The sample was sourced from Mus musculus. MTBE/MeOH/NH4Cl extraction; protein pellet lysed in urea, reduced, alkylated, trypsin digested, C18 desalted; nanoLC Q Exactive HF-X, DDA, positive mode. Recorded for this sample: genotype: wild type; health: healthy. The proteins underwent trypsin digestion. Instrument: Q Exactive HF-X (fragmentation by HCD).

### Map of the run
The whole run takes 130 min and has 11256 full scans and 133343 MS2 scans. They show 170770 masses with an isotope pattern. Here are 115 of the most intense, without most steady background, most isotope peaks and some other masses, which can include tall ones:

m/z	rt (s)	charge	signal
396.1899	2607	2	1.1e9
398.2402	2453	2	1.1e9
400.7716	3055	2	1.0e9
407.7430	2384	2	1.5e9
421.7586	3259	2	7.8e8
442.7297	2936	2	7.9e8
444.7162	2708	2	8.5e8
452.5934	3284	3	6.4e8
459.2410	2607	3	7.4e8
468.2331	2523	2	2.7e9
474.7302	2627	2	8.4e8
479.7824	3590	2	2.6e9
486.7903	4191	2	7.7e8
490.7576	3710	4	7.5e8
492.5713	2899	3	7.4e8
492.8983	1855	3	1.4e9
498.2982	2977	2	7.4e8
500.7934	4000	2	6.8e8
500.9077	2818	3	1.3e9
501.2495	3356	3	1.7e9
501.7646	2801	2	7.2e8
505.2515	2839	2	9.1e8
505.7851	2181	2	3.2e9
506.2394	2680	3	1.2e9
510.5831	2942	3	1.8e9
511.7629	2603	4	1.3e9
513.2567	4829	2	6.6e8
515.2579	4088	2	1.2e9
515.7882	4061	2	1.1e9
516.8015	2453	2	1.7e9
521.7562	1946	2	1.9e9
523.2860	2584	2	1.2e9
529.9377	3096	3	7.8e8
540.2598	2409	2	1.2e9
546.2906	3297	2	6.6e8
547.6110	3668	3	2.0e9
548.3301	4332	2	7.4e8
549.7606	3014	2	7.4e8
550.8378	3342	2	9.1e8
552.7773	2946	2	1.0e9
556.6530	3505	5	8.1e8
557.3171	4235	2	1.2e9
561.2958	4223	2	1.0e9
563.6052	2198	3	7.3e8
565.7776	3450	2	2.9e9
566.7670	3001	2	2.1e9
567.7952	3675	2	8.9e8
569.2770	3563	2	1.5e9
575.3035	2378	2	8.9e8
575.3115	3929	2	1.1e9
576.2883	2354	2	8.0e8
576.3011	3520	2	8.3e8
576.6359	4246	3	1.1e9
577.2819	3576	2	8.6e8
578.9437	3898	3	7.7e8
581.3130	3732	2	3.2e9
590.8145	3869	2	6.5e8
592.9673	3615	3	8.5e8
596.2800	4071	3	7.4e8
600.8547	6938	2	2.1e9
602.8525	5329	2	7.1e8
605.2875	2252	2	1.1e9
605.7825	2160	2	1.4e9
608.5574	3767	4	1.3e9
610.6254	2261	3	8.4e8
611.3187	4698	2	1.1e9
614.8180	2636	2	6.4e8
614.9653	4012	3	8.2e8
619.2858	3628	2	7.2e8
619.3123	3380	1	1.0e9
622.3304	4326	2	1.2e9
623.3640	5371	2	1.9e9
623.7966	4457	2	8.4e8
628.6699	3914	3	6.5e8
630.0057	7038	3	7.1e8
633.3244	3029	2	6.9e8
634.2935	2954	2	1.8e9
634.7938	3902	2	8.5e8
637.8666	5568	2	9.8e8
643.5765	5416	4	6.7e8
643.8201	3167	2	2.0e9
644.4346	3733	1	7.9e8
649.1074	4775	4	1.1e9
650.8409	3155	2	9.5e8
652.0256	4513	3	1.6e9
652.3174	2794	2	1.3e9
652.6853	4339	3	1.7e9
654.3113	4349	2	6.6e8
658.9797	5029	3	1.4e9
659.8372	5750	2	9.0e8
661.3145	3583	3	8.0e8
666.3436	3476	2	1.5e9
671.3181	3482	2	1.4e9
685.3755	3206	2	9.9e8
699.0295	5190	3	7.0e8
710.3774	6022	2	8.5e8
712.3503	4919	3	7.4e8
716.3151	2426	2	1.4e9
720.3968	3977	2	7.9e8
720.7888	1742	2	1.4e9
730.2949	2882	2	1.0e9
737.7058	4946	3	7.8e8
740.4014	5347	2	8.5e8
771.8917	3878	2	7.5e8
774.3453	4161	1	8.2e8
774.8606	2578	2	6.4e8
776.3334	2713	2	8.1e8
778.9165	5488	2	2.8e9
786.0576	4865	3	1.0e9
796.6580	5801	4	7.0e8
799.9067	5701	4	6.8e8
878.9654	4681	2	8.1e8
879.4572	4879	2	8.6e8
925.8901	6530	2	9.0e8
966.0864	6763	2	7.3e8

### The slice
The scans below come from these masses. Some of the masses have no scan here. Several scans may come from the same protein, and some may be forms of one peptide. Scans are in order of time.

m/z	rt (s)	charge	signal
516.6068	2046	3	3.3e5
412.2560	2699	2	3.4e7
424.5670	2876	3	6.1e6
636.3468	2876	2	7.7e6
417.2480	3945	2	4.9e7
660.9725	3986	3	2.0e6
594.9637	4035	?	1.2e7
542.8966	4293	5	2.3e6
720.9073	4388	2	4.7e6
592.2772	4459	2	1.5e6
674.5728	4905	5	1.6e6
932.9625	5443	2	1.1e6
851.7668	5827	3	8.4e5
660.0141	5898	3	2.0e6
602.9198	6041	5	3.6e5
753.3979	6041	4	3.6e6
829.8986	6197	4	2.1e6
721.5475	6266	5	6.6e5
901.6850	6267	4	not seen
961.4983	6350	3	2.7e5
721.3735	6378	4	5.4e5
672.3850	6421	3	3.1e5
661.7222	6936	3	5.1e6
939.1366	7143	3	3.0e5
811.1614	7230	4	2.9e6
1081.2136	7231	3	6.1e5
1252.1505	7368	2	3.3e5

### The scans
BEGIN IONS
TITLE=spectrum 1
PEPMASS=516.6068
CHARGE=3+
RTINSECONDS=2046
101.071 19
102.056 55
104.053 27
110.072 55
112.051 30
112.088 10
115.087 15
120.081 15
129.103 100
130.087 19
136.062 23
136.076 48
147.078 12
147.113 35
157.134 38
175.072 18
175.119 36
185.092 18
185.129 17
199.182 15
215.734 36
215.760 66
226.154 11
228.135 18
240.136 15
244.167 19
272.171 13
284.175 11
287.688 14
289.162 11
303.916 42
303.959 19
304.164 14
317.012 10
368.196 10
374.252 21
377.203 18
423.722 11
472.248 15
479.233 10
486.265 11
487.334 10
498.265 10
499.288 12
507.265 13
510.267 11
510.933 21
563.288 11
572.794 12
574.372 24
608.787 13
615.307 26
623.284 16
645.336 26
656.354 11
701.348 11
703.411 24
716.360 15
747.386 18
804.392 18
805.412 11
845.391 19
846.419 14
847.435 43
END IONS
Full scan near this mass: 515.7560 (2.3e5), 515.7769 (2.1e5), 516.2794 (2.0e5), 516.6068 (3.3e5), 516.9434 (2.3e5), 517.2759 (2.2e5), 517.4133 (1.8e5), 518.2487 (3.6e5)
Proposed sequence: LRN[+0.9840]TETEESLAKR (confidence 95%)
From: Guanylate kinase (Guk1, Q64520)
Assigned peaks:
mz,ion
102.056,imm. E
112.088,imm. R-NH3
175.119,y1
244.167,y4^2+
287.688,y5^2+
368.196,b3-NH3
374.252,y3
486.265,b4
487.334,y4
510.933,precursor-NH3^3+
574.372,y5
615.307,b5
703.411,y6
716.360,b6
845.391,b7

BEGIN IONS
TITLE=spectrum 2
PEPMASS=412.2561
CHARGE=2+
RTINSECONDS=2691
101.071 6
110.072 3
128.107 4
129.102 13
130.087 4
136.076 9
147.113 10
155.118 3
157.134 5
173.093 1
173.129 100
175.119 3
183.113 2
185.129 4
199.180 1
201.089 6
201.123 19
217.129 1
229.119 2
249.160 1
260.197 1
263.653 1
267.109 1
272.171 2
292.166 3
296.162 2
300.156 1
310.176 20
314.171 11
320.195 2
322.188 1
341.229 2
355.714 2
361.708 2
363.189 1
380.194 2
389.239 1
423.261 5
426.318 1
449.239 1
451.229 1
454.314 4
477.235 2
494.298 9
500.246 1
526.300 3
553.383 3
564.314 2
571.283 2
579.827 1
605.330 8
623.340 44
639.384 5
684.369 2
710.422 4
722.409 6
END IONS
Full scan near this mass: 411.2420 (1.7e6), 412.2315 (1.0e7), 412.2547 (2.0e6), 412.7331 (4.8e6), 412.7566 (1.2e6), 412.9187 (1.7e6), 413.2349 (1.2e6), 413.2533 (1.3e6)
Proposed sequence: LALHELK (confidence 90%)
From: GTP:AMP phosphotransferase AK3, mitochondrial (Ak3, Q9WTP7)
Assigned peaks:
mz,ion
110.072,imm. H
129.102,y1-H2O
130.087,y1-NH3
147.113,y1
157.134,a2
185.129,b2
260.197,y2
263.653,y4^2+
320.195,y5^2+
355.714,y6^2+
389.239,y3
526.300,y4
564.314,b5
639.384,y5
710.422,y6
Probable second peptide in the scan: RALIVLAHSEK, charge 3, m/z 412.92; its peaks: b3 341.229, y3 363.189, b4 454.314, y4 500.246, b5 553.383, y5 571.283, y6 684.369

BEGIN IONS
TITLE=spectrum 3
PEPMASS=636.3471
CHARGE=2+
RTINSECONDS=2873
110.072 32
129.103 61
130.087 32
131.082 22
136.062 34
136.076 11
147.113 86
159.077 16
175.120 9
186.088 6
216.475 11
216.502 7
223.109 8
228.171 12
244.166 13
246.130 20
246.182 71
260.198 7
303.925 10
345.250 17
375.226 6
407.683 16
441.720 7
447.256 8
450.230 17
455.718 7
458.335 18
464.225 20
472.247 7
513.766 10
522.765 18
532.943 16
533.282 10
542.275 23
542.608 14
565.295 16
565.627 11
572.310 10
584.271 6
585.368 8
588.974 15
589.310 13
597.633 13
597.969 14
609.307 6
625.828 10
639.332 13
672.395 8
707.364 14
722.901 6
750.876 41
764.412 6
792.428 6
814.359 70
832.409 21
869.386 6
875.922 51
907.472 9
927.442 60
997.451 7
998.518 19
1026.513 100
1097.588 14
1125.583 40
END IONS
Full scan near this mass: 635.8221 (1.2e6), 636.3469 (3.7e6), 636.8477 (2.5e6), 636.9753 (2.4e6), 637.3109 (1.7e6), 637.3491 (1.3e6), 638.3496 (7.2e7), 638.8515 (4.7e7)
Proposed sequence: GRWQGNDIVVK (confidence 90%)
From: Scaffold protein ILK (Ilk, O55222)
Assigned peaks:
mz,ion
129.103,y1-H2O
130.087,y1-NH3
147.113,y1
186.088,int. QG
228.171,y2-H2O
246.182,y2
345.250,y3
407.683,b7^2+
458.335,y4
464.225,b8^2+
814.359,b7
927.442,b8
998.518,a9
1026.513,b9
1097.588,a10
1125.583,b10

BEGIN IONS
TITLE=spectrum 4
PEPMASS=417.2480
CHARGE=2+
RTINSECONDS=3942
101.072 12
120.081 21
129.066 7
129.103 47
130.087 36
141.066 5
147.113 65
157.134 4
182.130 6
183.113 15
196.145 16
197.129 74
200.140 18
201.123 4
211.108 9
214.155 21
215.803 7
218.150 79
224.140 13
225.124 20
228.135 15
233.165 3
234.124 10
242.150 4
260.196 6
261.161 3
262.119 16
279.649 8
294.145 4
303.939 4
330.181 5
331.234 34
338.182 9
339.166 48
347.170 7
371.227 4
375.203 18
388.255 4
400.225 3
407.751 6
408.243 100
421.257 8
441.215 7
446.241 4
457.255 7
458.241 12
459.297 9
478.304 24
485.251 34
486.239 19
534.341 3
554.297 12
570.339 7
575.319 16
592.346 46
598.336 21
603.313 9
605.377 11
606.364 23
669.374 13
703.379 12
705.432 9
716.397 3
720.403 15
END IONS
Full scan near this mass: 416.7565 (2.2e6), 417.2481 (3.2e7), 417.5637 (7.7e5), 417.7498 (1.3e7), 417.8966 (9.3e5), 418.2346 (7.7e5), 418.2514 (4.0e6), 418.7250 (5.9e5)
Proposed sequence: QLNFLAK (confidence 99%)
From: Scaffold protein ILK (Ilk, O55222)
Assigned peaks:
mz,ion
101.072,a1
120.081,imm. F
129.103,y1-H2O
130.087,y1-NH3
147.113,y1
200.140,y2-H2O
201.123,y2-NH3
214.155,a2
218.150,y2
224.140,b2-H2O
225.124,b2-NH3
228.135,int. LN
233.165,int. FL-CO
234.124,int. NF-CO
242.150,b2
261.161,int. FL
262.119,int. NF
331.234,y3
338.182,b3-H2O
339.166,b3-NH3
375.203,int. LNF
408.243,precursor-H2O^2+
446.241,int. NFLA
478.304,y4
485.251,b4-H2O
486.239,b4-NH3
575.319,y5-NH3
592.346,y5
598.336,b5-H2O
669.374,b6-H2O
705.432,y6

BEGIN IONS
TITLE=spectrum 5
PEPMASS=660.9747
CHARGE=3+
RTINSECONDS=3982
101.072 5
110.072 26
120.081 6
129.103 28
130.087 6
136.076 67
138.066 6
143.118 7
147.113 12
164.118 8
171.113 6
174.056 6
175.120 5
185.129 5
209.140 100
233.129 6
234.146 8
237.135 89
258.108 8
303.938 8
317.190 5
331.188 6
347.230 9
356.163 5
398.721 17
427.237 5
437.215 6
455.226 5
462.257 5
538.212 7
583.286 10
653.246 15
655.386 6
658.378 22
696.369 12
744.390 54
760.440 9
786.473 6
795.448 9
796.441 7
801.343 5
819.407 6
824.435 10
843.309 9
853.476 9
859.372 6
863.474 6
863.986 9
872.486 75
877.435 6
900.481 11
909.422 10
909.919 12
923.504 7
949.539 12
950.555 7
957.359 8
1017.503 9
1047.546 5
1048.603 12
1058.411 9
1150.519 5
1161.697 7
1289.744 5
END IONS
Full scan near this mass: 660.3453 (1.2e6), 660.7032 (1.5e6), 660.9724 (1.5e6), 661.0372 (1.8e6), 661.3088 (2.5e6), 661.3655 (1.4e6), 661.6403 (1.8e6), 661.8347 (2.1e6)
Proposed sequence: none found
Part of the spectrum fits: HVPGGGSVQIVYKPVDLSK, charge 3, m/z 660.70; its peaks: y1 147.113, y2 234.146, b2 237.135, y3 347.230, y4 462.257, y6 658.378, y7 786.473, b9 819.407, y8 949.539, y9 1048.603, y11 1289.744

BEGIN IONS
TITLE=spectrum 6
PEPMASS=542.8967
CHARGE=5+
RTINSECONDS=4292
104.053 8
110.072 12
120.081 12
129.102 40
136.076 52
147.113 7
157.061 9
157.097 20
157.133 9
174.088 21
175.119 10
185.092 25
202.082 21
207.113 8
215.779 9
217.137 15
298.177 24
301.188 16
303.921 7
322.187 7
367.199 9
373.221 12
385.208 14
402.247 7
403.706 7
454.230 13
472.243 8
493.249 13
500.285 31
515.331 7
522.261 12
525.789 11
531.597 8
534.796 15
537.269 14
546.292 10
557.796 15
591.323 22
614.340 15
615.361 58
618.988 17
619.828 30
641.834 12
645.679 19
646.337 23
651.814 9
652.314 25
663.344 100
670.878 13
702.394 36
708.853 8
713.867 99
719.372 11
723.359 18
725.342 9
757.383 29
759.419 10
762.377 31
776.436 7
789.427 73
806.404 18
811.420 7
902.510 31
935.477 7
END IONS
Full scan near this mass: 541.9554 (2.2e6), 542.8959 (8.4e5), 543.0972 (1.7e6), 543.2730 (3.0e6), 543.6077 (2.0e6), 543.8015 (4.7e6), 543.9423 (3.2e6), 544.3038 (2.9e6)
Proposed sequence: QVHIGQLYSTDKLIIENQEKPRT (confidence 90%)
From: LYR motif-containing protein 4 (Lyrm4, Q8K215)
Assigned peaks:
mz,ion
110.072,imm. H
136.076,imm. Y
373.221,y3
557.796,y9^2+
591.323,y15^3+
614.340,y10^2+
645.679,y16^3+
646.337,b6-NH3
670.878,y11^2+
759.419,b7-NH3
776.436,b7

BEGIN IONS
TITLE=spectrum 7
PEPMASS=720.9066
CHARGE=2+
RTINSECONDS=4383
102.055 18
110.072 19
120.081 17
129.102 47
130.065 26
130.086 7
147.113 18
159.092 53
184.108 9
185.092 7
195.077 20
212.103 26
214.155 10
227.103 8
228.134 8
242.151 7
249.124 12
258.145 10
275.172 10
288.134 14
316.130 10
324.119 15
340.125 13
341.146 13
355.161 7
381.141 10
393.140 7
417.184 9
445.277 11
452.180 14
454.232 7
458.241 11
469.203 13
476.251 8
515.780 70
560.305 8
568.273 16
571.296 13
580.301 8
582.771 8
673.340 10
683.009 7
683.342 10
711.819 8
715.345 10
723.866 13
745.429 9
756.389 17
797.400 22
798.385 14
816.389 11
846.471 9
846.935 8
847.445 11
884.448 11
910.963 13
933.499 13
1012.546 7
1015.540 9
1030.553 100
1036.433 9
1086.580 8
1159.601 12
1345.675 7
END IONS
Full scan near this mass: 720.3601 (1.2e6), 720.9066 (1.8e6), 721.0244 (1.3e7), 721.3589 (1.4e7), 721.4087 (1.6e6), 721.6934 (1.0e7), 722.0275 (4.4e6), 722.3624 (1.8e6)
Proposed sequence: QLLAEQENIIAAK (confidence 90%)
From: Guanylate-binding protein 2 (Gbp2, Q9Z0E6)
Assigned peaks:
mz,ion
102.055,imm. E
129.102,y1-H2O
130.086,y1-NH3
147.113,y1
214.155,a2
242.151,b2
1015.540,y9
1086.580,y10
Probable second peptide in the scan: NPEGAVFTWEPSTGKDAVQK, charge 3, m/z 721.02; its peaks: b2 212.103, y2 275.172, b3 341.146, y4 445.277, b5 469.203, y5 560.305, b6 568.273, b7 715.345, b8 816.389, y8 846.471, y9 933.499, y10 1030.553, y11 1159.601, y12 1345.675

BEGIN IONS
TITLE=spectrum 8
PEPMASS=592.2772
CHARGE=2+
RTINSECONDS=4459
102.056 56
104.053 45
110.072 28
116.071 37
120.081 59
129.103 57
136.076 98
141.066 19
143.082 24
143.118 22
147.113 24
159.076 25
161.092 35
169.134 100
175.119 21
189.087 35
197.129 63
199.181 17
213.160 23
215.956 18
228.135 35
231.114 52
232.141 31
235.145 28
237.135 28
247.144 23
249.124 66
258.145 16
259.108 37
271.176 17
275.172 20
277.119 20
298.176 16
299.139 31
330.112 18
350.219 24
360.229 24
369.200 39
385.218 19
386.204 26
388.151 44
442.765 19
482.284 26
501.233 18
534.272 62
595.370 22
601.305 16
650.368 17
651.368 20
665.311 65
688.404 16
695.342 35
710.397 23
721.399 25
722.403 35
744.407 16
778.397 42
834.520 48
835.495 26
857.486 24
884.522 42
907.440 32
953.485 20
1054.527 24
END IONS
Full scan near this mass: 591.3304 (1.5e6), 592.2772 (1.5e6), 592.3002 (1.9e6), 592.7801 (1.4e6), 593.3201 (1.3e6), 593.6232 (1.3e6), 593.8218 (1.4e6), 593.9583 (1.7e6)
Proposed sequence: EFELMMQQK (confidence 99%)
From: Guanylate-binding protein 2 (Gbp2, Q9Z0E6)
Assigned peaks:
mz,ion
102.056,a1
104.053,imm. M
120.081,imm. F
129.103,y1-H2O
147.113,y1
249.124,a2
258.145,y2-NH3
259.108,b2-H2O
275.172,y2
277.119,b2
385.218,y3-H2O
386.204,y3-NH3
388.151,b3-H2O
501.233,b4-H2O
534.272,y4
665.311,y5
778.397,y6
907.440,y7
Probable second peptide in the scan: STPVTSFTNEDLLHGR, charge 3, m/z 591.96; its peaks: y1 175.119, b2 189.087, y2 232.141, y3 369.200, y4 482.284, y5 595.370, y6 710.397, y8 953.485, y9 1054.527

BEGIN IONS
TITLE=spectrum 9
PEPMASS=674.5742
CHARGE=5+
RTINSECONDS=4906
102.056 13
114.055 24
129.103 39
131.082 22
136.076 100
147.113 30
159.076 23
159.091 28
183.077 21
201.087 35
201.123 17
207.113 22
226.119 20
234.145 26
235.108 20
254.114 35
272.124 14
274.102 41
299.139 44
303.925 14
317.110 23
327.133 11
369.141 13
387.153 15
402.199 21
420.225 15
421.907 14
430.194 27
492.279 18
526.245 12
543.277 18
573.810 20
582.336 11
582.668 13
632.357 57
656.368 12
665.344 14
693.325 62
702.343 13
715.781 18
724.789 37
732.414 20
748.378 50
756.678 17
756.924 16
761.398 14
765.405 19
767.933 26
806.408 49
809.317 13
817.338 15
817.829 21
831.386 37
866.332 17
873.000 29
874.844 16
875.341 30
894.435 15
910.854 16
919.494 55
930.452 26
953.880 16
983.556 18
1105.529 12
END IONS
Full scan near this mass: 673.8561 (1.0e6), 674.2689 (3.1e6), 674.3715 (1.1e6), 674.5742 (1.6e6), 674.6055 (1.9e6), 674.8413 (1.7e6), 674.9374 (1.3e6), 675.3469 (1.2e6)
Proposed sequence: YYQAILEENKEKLPLAISPVARPQGHVFR picked at isotope +2 (confidence 55%) / none of these (confidence 45%)
From: Tubulin--tyrosine ligase-like protein 12 (Ttll12, Q3UDE2), if the peptide is right
Assigned peaks:
mz,ion
102.056,imm. E
136.076,imm. Y
299.139,a2
327.133,b2
421.907,y11^3+
582.336,y16^3+
582.668,y16^3+ iso1
632.357,y11^2+
732.414,y13^2+
767.933,y14^2+
873.000,y16^2+

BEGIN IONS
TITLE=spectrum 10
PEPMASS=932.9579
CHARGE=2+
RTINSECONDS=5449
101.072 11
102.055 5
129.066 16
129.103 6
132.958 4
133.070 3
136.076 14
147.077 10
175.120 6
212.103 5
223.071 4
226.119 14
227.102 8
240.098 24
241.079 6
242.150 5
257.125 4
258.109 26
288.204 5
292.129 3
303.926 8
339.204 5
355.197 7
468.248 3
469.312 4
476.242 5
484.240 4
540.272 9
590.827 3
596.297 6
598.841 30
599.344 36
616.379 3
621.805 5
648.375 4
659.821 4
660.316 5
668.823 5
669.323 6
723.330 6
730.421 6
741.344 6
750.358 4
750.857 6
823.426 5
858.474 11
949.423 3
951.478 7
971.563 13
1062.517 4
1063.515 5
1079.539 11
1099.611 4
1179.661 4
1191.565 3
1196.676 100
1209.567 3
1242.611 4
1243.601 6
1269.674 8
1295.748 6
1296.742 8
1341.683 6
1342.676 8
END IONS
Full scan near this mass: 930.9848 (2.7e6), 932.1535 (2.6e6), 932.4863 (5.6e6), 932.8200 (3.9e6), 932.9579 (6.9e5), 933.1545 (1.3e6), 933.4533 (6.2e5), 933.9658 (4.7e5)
Proposed sequence: LLQEENC[+57.0215]DIFQNLTK (confidence 60%) / none of these (confidence 40%)
From: 3',5'-cyclic-AMP phosphodiesterase 4D (Pde4d, Q01063), if the peptide is right
Assigned peaks:
mz,ion
101.072,imm. Q
102.055,imm. E
129.103,y1-H2O
596.297,b5-NH3

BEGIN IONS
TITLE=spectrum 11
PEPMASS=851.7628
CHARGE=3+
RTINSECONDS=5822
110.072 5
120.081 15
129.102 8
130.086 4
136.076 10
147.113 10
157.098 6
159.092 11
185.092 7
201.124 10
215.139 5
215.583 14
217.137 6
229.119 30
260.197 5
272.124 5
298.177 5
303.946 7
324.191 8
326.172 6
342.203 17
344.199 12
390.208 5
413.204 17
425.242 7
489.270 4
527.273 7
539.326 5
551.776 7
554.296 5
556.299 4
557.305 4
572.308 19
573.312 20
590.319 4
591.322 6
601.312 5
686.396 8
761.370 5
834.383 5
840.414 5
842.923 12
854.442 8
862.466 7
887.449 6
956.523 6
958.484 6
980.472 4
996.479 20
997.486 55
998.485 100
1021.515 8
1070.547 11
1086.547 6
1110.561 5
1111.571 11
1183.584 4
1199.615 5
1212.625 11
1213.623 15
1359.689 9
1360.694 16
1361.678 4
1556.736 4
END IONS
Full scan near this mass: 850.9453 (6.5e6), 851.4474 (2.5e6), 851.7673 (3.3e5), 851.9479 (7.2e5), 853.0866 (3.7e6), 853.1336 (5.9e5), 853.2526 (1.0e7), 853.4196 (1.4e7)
Proposed sequence: SPLDPMTSPGSGLILQANFVHSQR picked at isotope +1 (confidence 85%) / none of these (confidence 15%)
From: 3',5'-cyclic-AMP phosphodiesterase 4D (Pde4d, Q01063)
Assigned peaks:
mz,ion
110.072,imm. H
120.081,imm. F
157.098,a2
185.092,b2
298.177,b3
390.208,y3
413.204,b4
527.273,y4
591.322,y10-H2O^2+
862.466,y16^2+
887.449,y7
958.484,y8
1070.547,y20^2+
1086.547,y9
1199.615,y10

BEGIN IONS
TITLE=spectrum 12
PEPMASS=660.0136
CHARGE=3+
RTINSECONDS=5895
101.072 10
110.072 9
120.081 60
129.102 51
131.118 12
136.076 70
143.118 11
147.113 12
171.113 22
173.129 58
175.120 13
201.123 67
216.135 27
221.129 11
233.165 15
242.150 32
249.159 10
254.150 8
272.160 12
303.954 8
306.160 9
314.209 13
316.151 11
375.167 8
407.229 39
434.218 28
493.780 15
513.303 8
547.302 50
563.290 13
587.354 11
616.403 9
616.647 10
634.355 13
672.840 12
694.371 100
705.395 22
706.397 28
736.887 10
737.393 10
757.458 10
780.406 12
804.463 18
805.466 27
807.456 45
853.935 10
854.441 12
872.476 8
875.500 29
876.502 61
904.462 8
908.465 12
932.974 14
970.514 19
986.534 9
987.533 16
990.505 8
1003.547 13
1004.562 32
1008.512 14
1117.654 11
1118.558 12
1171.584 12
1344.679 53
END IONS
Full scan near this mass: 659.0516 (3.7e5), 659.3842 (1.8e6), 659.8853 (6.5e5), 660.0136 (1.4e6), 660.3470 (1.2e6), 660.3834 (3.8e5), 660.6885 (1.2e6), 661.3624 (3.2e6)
Proposed sequence: LGTFSKPGGYYLFLQMR (confidence 99%)
From: Guanylate-binding protein 2 (Gbp2, Q9Z0E6)
Assigned peaks:
mz,ion
101.072,imm. Q
120.081,imm. F
136.076,imm. Y
143.118,a2
171.113,b2
175.120,y1
216.135,int. SK
242.150,int. LQ
254.150,b3-H2O
272.160,b3
306.160,y2
375.167,int. PGGY
434.218,y3
547.302,y4
634.355,b6
672.840,y11^2+
694.371,y5
736.887,y12^2+
737.393,y12^2+ iso1
780.406,y13^2+
807.456,y6
853.935,y14^2+
854.441,y14^2+ iso1
904.462,y15^2+
932.974,y16^2+
970.514,y7
990.505,b10-H2O
1008.512,b10
1171.584,b11
1344.679,y11
Probable second peptide in the scan: SLLQAVANLPYK, charge 2, m/z 658.88; its peaks: y1 147.113, b2 201.123, b3 314.209, y3 407.229, b5 513.303, y6 705.395, y7 804.463, y8 875.500

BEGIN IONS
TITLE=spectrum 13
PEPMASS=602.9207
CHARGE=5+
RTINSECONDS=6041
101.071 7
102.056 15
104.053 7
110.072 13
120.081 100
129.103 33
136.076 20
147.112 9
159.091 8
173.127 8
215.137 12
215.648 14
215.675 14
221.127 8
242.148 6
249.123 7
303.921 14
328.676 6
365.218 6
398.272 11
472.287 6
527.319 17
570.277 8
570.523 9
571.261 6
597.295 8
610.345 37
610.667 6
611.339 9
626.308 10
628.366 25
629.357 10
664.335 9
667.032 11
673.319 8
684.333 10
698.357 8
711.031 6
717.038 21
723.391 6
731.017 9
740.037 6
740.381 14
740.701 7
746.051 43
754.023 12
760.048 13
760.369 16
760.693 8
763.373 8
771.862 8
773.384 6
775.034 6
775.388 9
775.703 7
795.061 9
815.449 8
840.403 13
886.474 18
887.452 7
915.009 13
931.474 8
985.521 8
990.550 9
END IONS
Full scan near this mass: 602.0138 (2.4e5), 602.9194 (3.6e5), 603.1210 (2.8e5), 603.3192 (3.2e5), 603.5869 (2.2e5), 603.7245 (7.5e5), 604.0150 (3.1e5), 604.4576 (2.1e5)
Proposed sequence: KGVLETFSGTETNKIWPHVYSFLQTK (confidence 90%)
From: GTP:AMP phosphotransferase AK3, mitochondrial (Ak3, Q9WTP7)
Assigned peaks:
mz,ion
101.071,imm. Q
102.056,imm. E
110.072,imm. H
120.081,imm. F
129.103,y1-H2O
136.076,imm. Y
147.112,y1
159.091,imm. W
221.127,int. TF-CO
242.148,int. LQ
249.123,int. TF
398.272,b4
527.319,b5
610.345,b6-H2O
611.339,b6-NH3
628.366,b6
717.038,y18^3+
723.391,y6
746.051,y19^3+
795.061,y20^3+
815.449,y13-NH3^2+
886.474,y7
887.452,b16-H2O^2+
985.521,y8

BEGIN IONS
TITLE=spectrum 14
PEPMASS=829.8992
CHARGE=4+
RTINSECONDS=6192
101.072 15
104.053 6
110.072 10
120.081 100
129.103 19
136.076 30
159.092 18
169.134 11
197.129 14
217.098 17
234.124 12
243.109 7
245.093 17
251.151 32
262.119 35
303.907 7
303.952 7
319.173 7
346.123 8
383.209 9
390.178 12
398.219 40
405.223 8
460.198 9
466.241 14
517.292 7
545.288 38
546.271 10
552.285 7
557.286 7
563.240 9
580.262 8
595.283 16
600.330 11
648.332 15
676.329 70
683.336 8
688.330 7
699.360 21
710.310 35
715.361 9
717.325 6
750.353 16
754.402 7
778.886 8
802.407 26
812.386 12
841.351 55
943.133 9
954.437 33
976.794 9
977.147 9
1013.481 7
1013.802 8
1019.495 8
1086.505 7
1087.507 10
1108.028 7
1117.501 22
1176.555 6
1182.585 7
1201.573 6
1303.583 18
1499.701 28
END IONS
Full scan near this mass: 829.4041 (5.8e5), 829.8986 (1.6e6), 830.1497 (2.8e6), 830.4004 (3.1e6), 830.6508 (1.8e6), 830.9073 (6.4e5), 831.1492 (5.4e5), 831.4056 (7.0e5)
Proposed sequence: FNQTYQLAHGTAEEKVPVWYIMDEFGSR (confidence 90%)
From: Tubulin--tyrosine ligase-like protein 12 (Ttll12, Q3UDE2)
Assigned peaks:
mz,ion
101.072,imm. Q
104.053,imm. M
110.072,imm. H
120.081,imm. F
136.076,imm. Y
159.092,imm. W
169.134,int. VP-CO
197.129,int. VP
234.124,a2
243.109,int. NQ
245.093,b2-NH3
262.119,b2
319.173,y3
383.209,int. PVW
390.178,b3
466.241,y4
546.271,int. PVWY
595.283,y5
710.310,y6
750.353,y12^2+
841.351,y7
954.437,y8
1019.495,y17-H2O^2+
1086.505,b9-NH3
1117.501,y9
1303.583,y10
1499.701,y12

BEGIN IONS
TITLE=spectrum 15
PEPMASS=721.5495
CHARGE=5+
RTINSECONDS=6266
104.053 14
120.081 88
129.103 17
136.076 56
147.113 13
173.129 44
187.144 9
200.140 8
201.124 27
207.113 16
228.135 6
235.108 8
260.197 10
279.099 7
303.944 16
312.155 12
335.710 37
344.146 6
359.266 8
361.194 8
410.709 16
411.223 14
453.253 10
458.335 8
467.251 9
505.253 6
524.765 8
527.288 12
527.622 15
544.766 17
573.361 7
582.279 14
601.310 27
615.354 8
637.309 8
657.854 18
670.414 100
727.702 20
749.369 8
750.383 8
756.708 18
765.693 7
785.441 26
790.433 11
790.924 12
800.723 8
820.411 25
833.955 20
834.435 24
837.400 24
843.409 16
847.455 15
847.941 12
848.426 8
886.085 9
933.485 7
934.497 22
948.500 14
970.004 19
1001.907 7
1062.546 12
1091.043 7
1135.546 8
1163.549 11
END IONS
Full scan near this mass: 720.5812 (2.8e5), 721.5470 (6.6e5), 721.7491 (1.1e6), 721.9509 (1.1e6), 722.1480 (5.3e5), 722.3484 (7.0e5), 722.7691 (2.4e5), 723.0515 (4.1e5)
Proposed sequence: FSNRPFALDDLDDYEKHFTVMNYDPDVVLK (confidence 99%)
From: Tubulin--tyrosine ligase-like protein 12 (Ttll12, Q3UDE2)
Assigned peaks:
mz,ion
104.053,imm. M
120.081,imm. F
129.103,y1-H2O
136.076,imm. Y
147.113,y1
173.129,int. TV-CO
201.124,int. TV
207.113,a2
235.108,b2
260.197,y2
279.099,int. DY
312.155,int. PDV
335.710,y6^2+
344.146,int. LDD
359.266,y3
410.709,b7^2+
411.223,int. PDVV
458.335,y4
467.251,b8^2+
505.253,b4
524.765,b9^2+
573.361,y5
582.279,b10^2+
670.414,y6
749.369,b6
785.441,y7
820.411,b7
886.085,b22^3+
948.500,y8
1062.546,y9
1163.549,b10

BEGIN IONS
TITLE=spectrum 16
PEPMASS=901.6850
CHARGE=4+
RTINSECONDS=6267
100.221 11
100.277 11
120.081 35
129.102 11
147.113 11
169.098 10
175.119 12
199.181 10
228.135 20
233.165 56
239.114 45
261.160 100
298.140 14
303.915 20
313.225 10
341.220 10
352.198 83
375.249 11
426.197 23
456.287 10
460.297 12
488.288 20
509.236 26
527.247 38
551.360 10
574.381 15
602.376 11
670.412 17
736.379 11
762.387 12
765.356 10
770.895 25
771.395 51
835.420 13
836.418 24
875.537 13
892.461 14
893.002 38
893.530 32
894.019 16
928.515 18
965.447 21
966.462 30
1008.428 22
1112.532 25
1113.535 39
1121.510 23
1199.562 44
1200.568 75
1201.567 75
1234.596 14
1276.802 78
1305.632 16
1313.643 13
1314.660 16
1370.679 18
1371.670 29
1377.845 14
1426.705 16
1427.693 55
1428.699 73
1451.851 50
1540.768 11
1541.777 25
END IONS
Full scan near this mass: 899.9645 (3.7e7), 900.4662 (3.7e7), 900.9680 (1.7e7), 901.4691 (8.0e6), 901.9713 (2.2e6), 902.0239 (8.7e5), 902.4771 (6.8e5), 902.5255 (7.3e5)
Proposed sequence: FSNRPFALDDLDDYEKHFTVMNYDPDVVLK (confidence 60%) / none of these (confidence 40%)
From: Tubulin--tyrosine ligase-like protein 12 (Ttll12, Q3UDE2), if the peptide is right
Assigned peaks:
mz,ion
120.081,imm. F
129.102,y1-H2O
147.113,y1
670.412,y6
762.387,y13-NH3^2+
770.895,y13^2+
1540.768,y13
Probable second peptide in the scan: THLPLSLLPQSLLDQK, charge 2, m/z 902.02; its peaks: b2 239.114, b3 352.198, b8 875.537, y8 928.515, y13 1451.851

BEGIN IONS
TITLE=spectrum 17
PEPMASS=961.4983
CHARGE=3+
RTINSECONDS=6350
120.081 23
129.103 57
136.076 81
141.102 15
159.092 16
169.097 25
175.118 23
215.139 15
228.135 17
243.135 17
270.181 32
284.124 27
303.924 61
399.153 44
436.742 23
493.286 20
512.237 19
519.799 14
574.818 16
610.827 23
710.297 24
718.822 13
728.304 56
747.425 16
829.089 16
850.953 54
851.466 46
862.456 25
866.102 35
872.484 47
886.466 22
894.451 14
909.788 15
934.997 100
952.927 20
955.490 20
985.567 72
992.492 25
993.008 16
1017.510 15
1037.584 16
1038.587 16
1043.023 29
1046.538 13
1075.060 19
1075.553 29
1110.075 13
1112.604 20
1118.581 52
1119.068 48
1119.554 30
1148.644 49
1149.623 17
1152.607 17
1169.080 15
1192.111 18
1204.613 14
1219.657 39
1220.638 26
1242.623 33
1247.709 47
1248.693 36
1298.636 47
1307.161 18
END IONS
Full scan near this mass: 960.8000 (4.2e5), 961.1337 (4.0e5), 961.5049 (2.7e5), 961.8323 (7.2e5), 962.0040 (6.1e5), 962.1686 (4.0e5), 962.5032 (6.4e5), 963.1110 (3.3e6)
Proposed sequence: GVLETFSGTETNKIWPHVYSFLQTK (confidence 90%)
From: GTP:AMP phosphotransferase AK3, mitochondrial (Ak3, Q9WTP7)
Assigned peaks:
mz,ion
120.081,imm. F
129.103,a2
136.076,imm. Y
159.092,imm. W
270.181,b3
886.466,y7
955.490,precursor-H2O^3+
1046.538,y17^2+
1075.060,y18^2+
1075.553,y18^2+ iso1
1110.075,y19-NH3^2+
1118.581,y19^2+
1192.111,y20^2+
1219.657,y10
1242.623,y21^2+
1298.636,y22-NH3^2+
1307.161,y22^2+

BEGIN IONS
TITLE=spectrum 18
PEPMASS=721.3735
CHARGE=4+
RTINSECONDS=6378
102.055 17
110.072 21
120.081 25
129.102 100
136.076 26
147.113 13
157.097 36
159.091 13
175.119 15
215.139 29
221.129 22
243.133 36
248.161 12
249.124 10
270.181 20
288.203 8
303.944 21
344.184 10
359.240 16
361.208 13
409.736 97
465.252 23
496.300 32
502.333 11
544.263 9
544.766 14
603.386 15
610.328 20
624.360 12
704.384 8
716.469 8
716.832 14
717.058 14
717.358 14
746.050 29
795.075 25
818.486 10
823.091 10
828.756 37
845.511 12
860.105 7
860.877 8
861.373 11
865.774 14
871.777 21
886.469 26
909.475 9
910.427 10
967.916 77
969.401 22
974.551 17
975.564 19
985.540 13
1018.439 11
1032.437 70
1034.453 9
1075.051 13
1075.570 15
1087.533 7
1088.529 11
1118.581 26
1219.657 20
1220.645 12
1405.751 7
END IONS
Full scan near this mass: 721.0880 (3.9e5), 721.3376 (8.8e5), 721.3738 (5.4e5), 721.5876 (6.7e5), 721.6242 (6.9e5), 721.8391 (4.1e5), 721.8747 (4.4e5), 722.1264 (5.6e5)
The same neutral mass as scan 17, at another charge and at about the same time. Recurring here: scan 17's b3, y7, y10, y18^2+ and y19^2+.
Proposed sequence: GVLETFSGTETNKIWPHVYSFLQTK (confidence 99%)
From: GTP:AMP phosphotransferase AK3, mitochondrial (Ak3, Q9WTP7)
Assigned peaks:
mz,ion
102.055,imm. E
110.072,imm. H
120.081,imm. F
129.102,a2
136.076,imm. Y
147.113,y1
157.097,b2
159.091,imm. W
248.161,y2
270.181,b3
344.184,int. LET
610.328,y10^2+
746.050,y19^3+
795.075,y20^3+
828.756,y21^3+
871.777,y22^3+
886.469,y7
909.475,y23^3+
985.540,y8
1075.051,y18^2+
1118.581,y19^2+
1219.657,y10
1405.751,y11
Probable second peptide in the scan: LAGRLESMNDVEELTTLLR, charge 3, m/z 720.72; its peaks: y1 175.119, y2 288.203, y4 502.333, y5 603.386, y6 716.469, y7 845.511, y8 974.551

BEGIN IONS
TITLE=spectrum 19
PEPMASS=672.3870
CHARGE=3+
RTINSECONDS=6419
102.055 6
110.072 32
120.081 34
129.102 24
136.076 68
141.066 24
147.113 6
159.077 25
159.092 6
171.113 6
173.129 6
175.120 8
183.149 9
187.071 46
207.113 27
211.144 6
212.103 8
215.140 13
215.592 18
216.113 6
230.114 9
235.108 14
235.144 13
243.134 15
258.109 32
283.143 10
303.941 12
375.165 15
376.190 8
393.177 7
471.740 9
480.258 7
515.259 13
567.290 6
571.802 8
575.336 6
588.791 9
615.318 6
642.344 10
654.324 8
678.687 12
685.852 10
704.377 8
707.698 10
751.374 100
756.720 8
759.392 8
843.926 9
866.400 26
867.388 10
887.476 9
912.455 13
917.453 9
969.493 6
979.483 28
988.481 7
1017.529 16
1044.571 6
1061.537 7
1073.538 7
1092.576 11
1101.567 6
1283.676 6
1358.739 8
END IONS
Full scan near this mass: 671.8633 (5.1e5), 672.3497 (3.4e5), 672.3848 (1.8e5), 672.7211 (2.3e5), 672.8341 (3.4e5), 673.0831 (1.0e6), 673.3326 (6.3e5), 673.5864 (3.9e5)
Proposed sequence: LSTQVKPLIW[+31.9898]IESVIEK (confidence 35%) / none of these (confidence 65%)
From: AP-1 complex subunit mu-2 (Ap1m2, Q9WVP1), if the peptide is right
Assigned peaks:
mz,ion
102.055,imm. E
129.102,y1-H2O
147.113,y1
159.092,imm. W
173.129,a2
575.336,y5
704.377,y6
1017.529,y8-H2O
1358.739,y11

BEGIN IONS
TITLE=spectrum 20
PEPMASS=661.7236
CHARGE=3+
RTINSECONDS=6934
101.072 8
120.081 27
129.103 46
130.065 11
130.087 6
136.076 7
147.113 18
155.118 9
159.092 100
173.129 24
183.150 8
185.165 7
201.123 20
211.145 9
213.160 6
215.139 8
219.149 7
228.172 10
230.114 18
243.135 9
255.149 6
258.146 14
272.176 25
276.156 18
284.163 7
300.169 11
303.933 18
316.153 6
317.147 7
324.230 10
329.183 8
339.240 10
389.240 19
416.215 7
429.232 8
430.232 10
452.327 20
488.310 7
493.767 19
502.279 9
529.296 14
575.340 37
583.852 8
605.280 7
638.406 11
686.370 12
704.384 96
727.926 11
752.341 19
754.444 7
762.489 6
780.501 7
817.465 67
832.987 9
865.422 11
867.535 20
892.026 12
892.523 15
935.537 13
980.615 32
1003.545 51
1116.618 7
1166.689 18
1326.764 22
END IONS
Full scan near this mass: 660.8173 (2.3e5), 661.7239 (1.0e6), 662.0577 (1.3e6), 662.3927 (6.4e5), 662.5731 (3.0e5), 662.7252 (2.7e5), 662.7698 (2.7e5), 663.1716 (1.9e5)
Proposed sequence: LSTQVKPLIWIESVIEK (confidence 99%)
From: AP-1 complex subunit mu-2 (Ap1m2, Q9WVP1)
Assigned peaks:
mz,ion
101.072,imm. Q
129.103,y1-H2O
130.087,y1-NH3
147.113,y1
159.092,imm. W
173.129,a2
183.150,int. PL-CO
185.165,int. VI-CO
201.123,b2
211.145,int. PL
213.160,int. VI
215.139,int. IE-CO
228.172,int. VK
230.114,int. TQ
243.135,int. IE
258.146,y2-H2O
272.176,int. IW-CO
276.156,y2
284.163,b3-H2O
300.169,int. IW
316.153,int. ESV
317.147,int. STQ
324.230,int. PLI
329.183,int. TQV
339.240,int. KPL
389.240,y3
416.215,int. STQV
429.232,int. IESV
430.232,b4
452.327,int. KPLI
488.310,y4
493.767,y8-NH3^2+
502.279,y8^2+
529.296,b5
575.340,y5
583.852,b10^2+
686.370,y6-H2O
704.384,y6
727.926,y12^2+
754.444,b7
817.465,y7
832.987,y14-NH3^2+
867.535,b8
892.026,y15^2+
892.523,y15^2+ iso1
935.537,y16^2+
980.615,b9
1003.545,y8
1116.618,y9
1166.689,b10
1326.764,y11

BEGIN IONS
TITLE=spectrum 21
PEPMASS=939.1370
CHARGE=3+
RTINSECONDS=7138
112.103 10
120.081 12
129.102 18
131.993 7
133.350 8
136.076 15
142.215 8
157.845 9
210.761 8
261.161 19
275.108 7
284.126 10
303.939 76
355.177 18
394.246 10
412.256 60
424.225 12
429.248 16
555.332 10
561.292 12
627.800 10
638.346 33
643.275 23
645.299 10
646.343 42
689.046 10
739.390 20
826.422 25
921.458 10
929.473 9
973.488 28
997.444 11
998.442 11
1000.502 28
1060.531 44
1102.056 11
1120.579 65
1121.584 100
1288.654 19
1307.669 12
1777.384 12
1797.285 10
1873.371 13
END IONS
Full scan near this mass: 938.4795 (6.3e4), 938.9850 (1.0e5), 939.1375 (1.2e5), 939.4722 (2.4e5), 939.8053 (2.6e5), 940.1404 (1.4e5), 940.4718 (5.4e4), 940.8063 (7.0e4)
Proposed sequence: KC[+57.0215]MLLPWAPADMLDLSFSTPEPPAK (confidence 90%)
From: Tubulin--tyrosine ligase-like protein 12 (Ttll12, Q3UDE2)
Assigned peaks:
mz,ion
120.081,imm. F
129.102,y1-H2O
355.177,int. PWA
394.246,y4-H2O
412.256,y4
638.346,y6
643.275,int. PADMLD
646.343,b5
739.390,y7
826.422,y8
929.473,b7
973.488,y9
1000.502,b8
1060.531,y10
1288.654,y12

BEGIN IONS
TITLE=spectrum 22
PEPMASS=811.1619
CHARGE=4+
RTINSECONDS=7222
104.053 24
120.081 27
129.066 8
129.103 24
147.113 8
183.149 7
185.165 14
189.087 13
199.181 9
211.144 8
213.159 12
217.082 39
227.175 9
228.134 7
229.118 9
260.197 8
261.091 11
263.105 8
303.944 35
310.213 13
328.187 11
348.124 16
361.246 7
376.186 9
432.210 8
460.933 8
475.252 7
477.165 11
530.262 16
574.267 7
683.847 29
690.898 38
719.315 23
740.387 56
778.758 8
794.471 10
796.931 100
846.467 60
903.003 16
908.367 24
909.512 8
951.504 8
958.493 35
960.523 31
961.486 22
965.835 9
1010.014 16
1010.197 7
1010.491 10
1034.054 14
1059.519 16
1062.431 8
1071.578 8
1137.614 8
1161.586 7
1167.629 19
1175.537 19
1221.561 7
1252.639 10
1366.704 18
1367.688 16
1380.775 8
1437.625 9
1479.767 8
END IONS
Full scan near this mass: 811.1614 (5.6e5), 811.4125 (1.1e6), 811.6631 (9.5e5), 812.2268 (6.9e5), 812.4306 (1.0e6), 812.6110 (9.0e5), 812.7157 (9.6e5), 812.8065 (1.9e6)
Proposed sequence: TDMESSKEPGLFDLVIINDDLDKAYATLK (confidence 99%)
From: Guanylate kinase (Guk1, Q64520)
Assigned peaks:
mz,ion
104.053,imm. M
120.081,imm. F
129.103,y1-H2O
147.113,y1
185.165,int. LV-CO
189.087,a2
199.181,int. II-CO
213.159,int. LV
217.082,b2
227.175,int. II
228.134,int. IN
229.118,int. DL
260.197,y2
261.091,int. ME
263.105,int. FD
328.187,int. DLV
348.124,b3
361.246,y3
376.186,int. LFD
432.210,int. ESSK
475.252,int. FDLV
477.165,b4
530.262,int. PGLFD
683.847,y12^2+
719.315,b13^2+
740.387,y13^2+
778.758,y21^3+
794.471,y7
796.931,y14^2+
846.467,y15^2+
903.003,y16^2+
908.367,b8
909.512,y8
951.504,y17-H2O^2+
960.523,y17^2+
1034.054,y18^2+
1062.431,b10
1137.614,y10
1167.629,y21^2+
1175.537,b11
1252.639,y11
1437.625,b13
1479.767,y13

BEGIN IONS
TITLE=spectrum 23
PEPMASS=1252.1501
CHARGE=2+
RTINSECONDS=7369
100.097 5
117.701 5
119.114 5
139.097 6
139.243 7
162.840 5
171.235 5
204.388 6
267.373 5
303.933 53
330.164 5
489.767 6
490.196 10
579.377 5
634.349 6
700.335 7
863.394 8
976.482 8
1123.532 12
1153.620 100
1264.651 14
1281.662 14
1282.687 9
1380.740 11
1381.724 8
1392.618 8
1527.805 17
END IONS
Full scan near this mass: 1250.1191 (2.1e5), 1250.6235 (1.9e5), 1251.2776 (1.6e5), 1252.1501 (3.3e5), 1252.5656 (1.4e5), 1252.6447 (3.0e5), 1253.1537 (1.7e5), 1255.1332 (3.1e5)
Proposed sequence: TDLC[+57.0215]PIYIFVQPPSLDVLEQR (confidence 90%)
From: Guanylate kinase (Guk1, Q64520)
Assigned peaks:
mz,ion
330.164,b3
490.196,b4
700.335,b6
863.394,b7
976.482,b8
1123.532,b9
1153.620,y10
1264.651,y11-NH3
1281.662,y11
1380.740,y12
1527.805,y13

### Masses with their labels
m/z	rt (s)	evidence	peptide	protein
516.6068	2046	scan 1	LRN[+0.9840]TETEESLAKR	Guk1
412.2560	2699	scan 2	LALHELK	Ak3
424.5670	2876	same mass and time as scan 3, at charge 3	GRWQGNDIVVK	Ilk
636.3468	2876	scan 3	GRWQGNDIVVK	Ilk
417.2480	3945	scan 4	QLNFLAK	Ilk
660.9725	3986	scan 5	no label	-
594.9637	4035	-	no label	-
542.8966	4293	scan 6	QVHIGQLYSTDKLIIENQEKPRT	Lyrm4
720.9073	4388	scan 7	QLLAEQENIIAAK	Gbp2
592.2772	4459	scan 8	EFELMMQQK	Gbp2
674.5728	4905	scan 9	YYQAILEENKEKLPLAISPVARPQGHVFR picked at isotope +2 (uncertain)	Ttll12, if the peptide is right
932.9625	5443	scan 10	LLQEENC[+57.0215]DIFQNLTK (uncertain)	Pde4d, if the peptide is right
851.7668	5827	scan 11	SPLDPMTSPGSGLILQANFVHSQR picked at isotope +1	Pde4d
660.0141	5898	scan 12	LGTFSKPGGYYLFLQMR	Gbp2
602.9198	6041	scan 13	KGVLETFSGTETNKIWPHVYSFLQTK	Ak3
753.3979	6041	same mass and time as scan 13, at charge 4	KGVLETFSGTETNKIWPHVYSFLQTK	Ak3
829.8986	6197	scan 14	FNQTYQLAHGTAEEKVPVWYIMDEFGSR	Ttll12
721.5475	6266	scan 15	FSNRPFALDDLDDYEKHFTVMNYDPDVVLK	Ttll12
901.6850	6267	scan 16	FSNRPFALDDLDDYEKHFTVMNYDPDVVLK (uncertain)	Ttll12, if the peptide is right
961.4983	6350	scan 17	GVLETFSGTETNKIWPHVYSFLQTK	Ak3
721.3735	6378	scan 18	GVLETFSGTETNKIWPHVYSFLQTK	Ak3
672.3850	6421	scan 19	LSTQVKPLIW[+31.9898]IESVIEK (only a guess)	Ap1m2, if the peptide is right
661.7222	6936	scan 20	LSTQVKPLIWIESVIEK	Ap1m2
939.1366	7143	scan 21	KC[+57.0215]MLLPWAPADMLDLSFSTPEPPAK	Ttll12
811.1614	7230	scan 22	TDMESSKEPGLFDLVIINDDLDKAYATLK	Guk1
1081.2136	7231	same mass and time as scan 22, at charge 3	TDMESSKEPGLFDLVIINDDLDKAYATLK	Guk1
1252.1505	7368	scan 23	TDLC[+57.0215]PIYIFVQPPSLDVLEQR	Guk1

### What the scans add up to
- Scans 1, 22 and 23: 3 peptides of Guanylate kinase (Guk1, Q64520). These scans cover residues 113-133, 136-148 and 154-182 of its 198 residues.
- Scans 2, 13, 17 and 18: 3 peptides of GTP:AMP phosphotransferase AK3, mitochondrial (Ak3, Q9WTP7). These scans cover residues 74-80 and 190-215 of its 227 residues.
- Scans 3 and 4: 2 peptides of Scaffold protein ILK (Ilk, O55222). These scans cover residues 192-198 and 210-220 of its 452 residues.
- Scans 7, 8 and 12: 3 peptides of Guanylate-binding protein 2 (Gbp2, Q9Z0E6). These scans cover residues 422-438, 510-518 and 539-551 of its 589 residues.
- Scans 14, 15 and 21: 3 peptides of Tubulin--tyrosine ligase-like protein 12 (Ttll12, Q3UDE2). These scans cover residues 168-195, 248-272 and 490-519 of its 639 residues. Scans 9 and 16 may belong here too.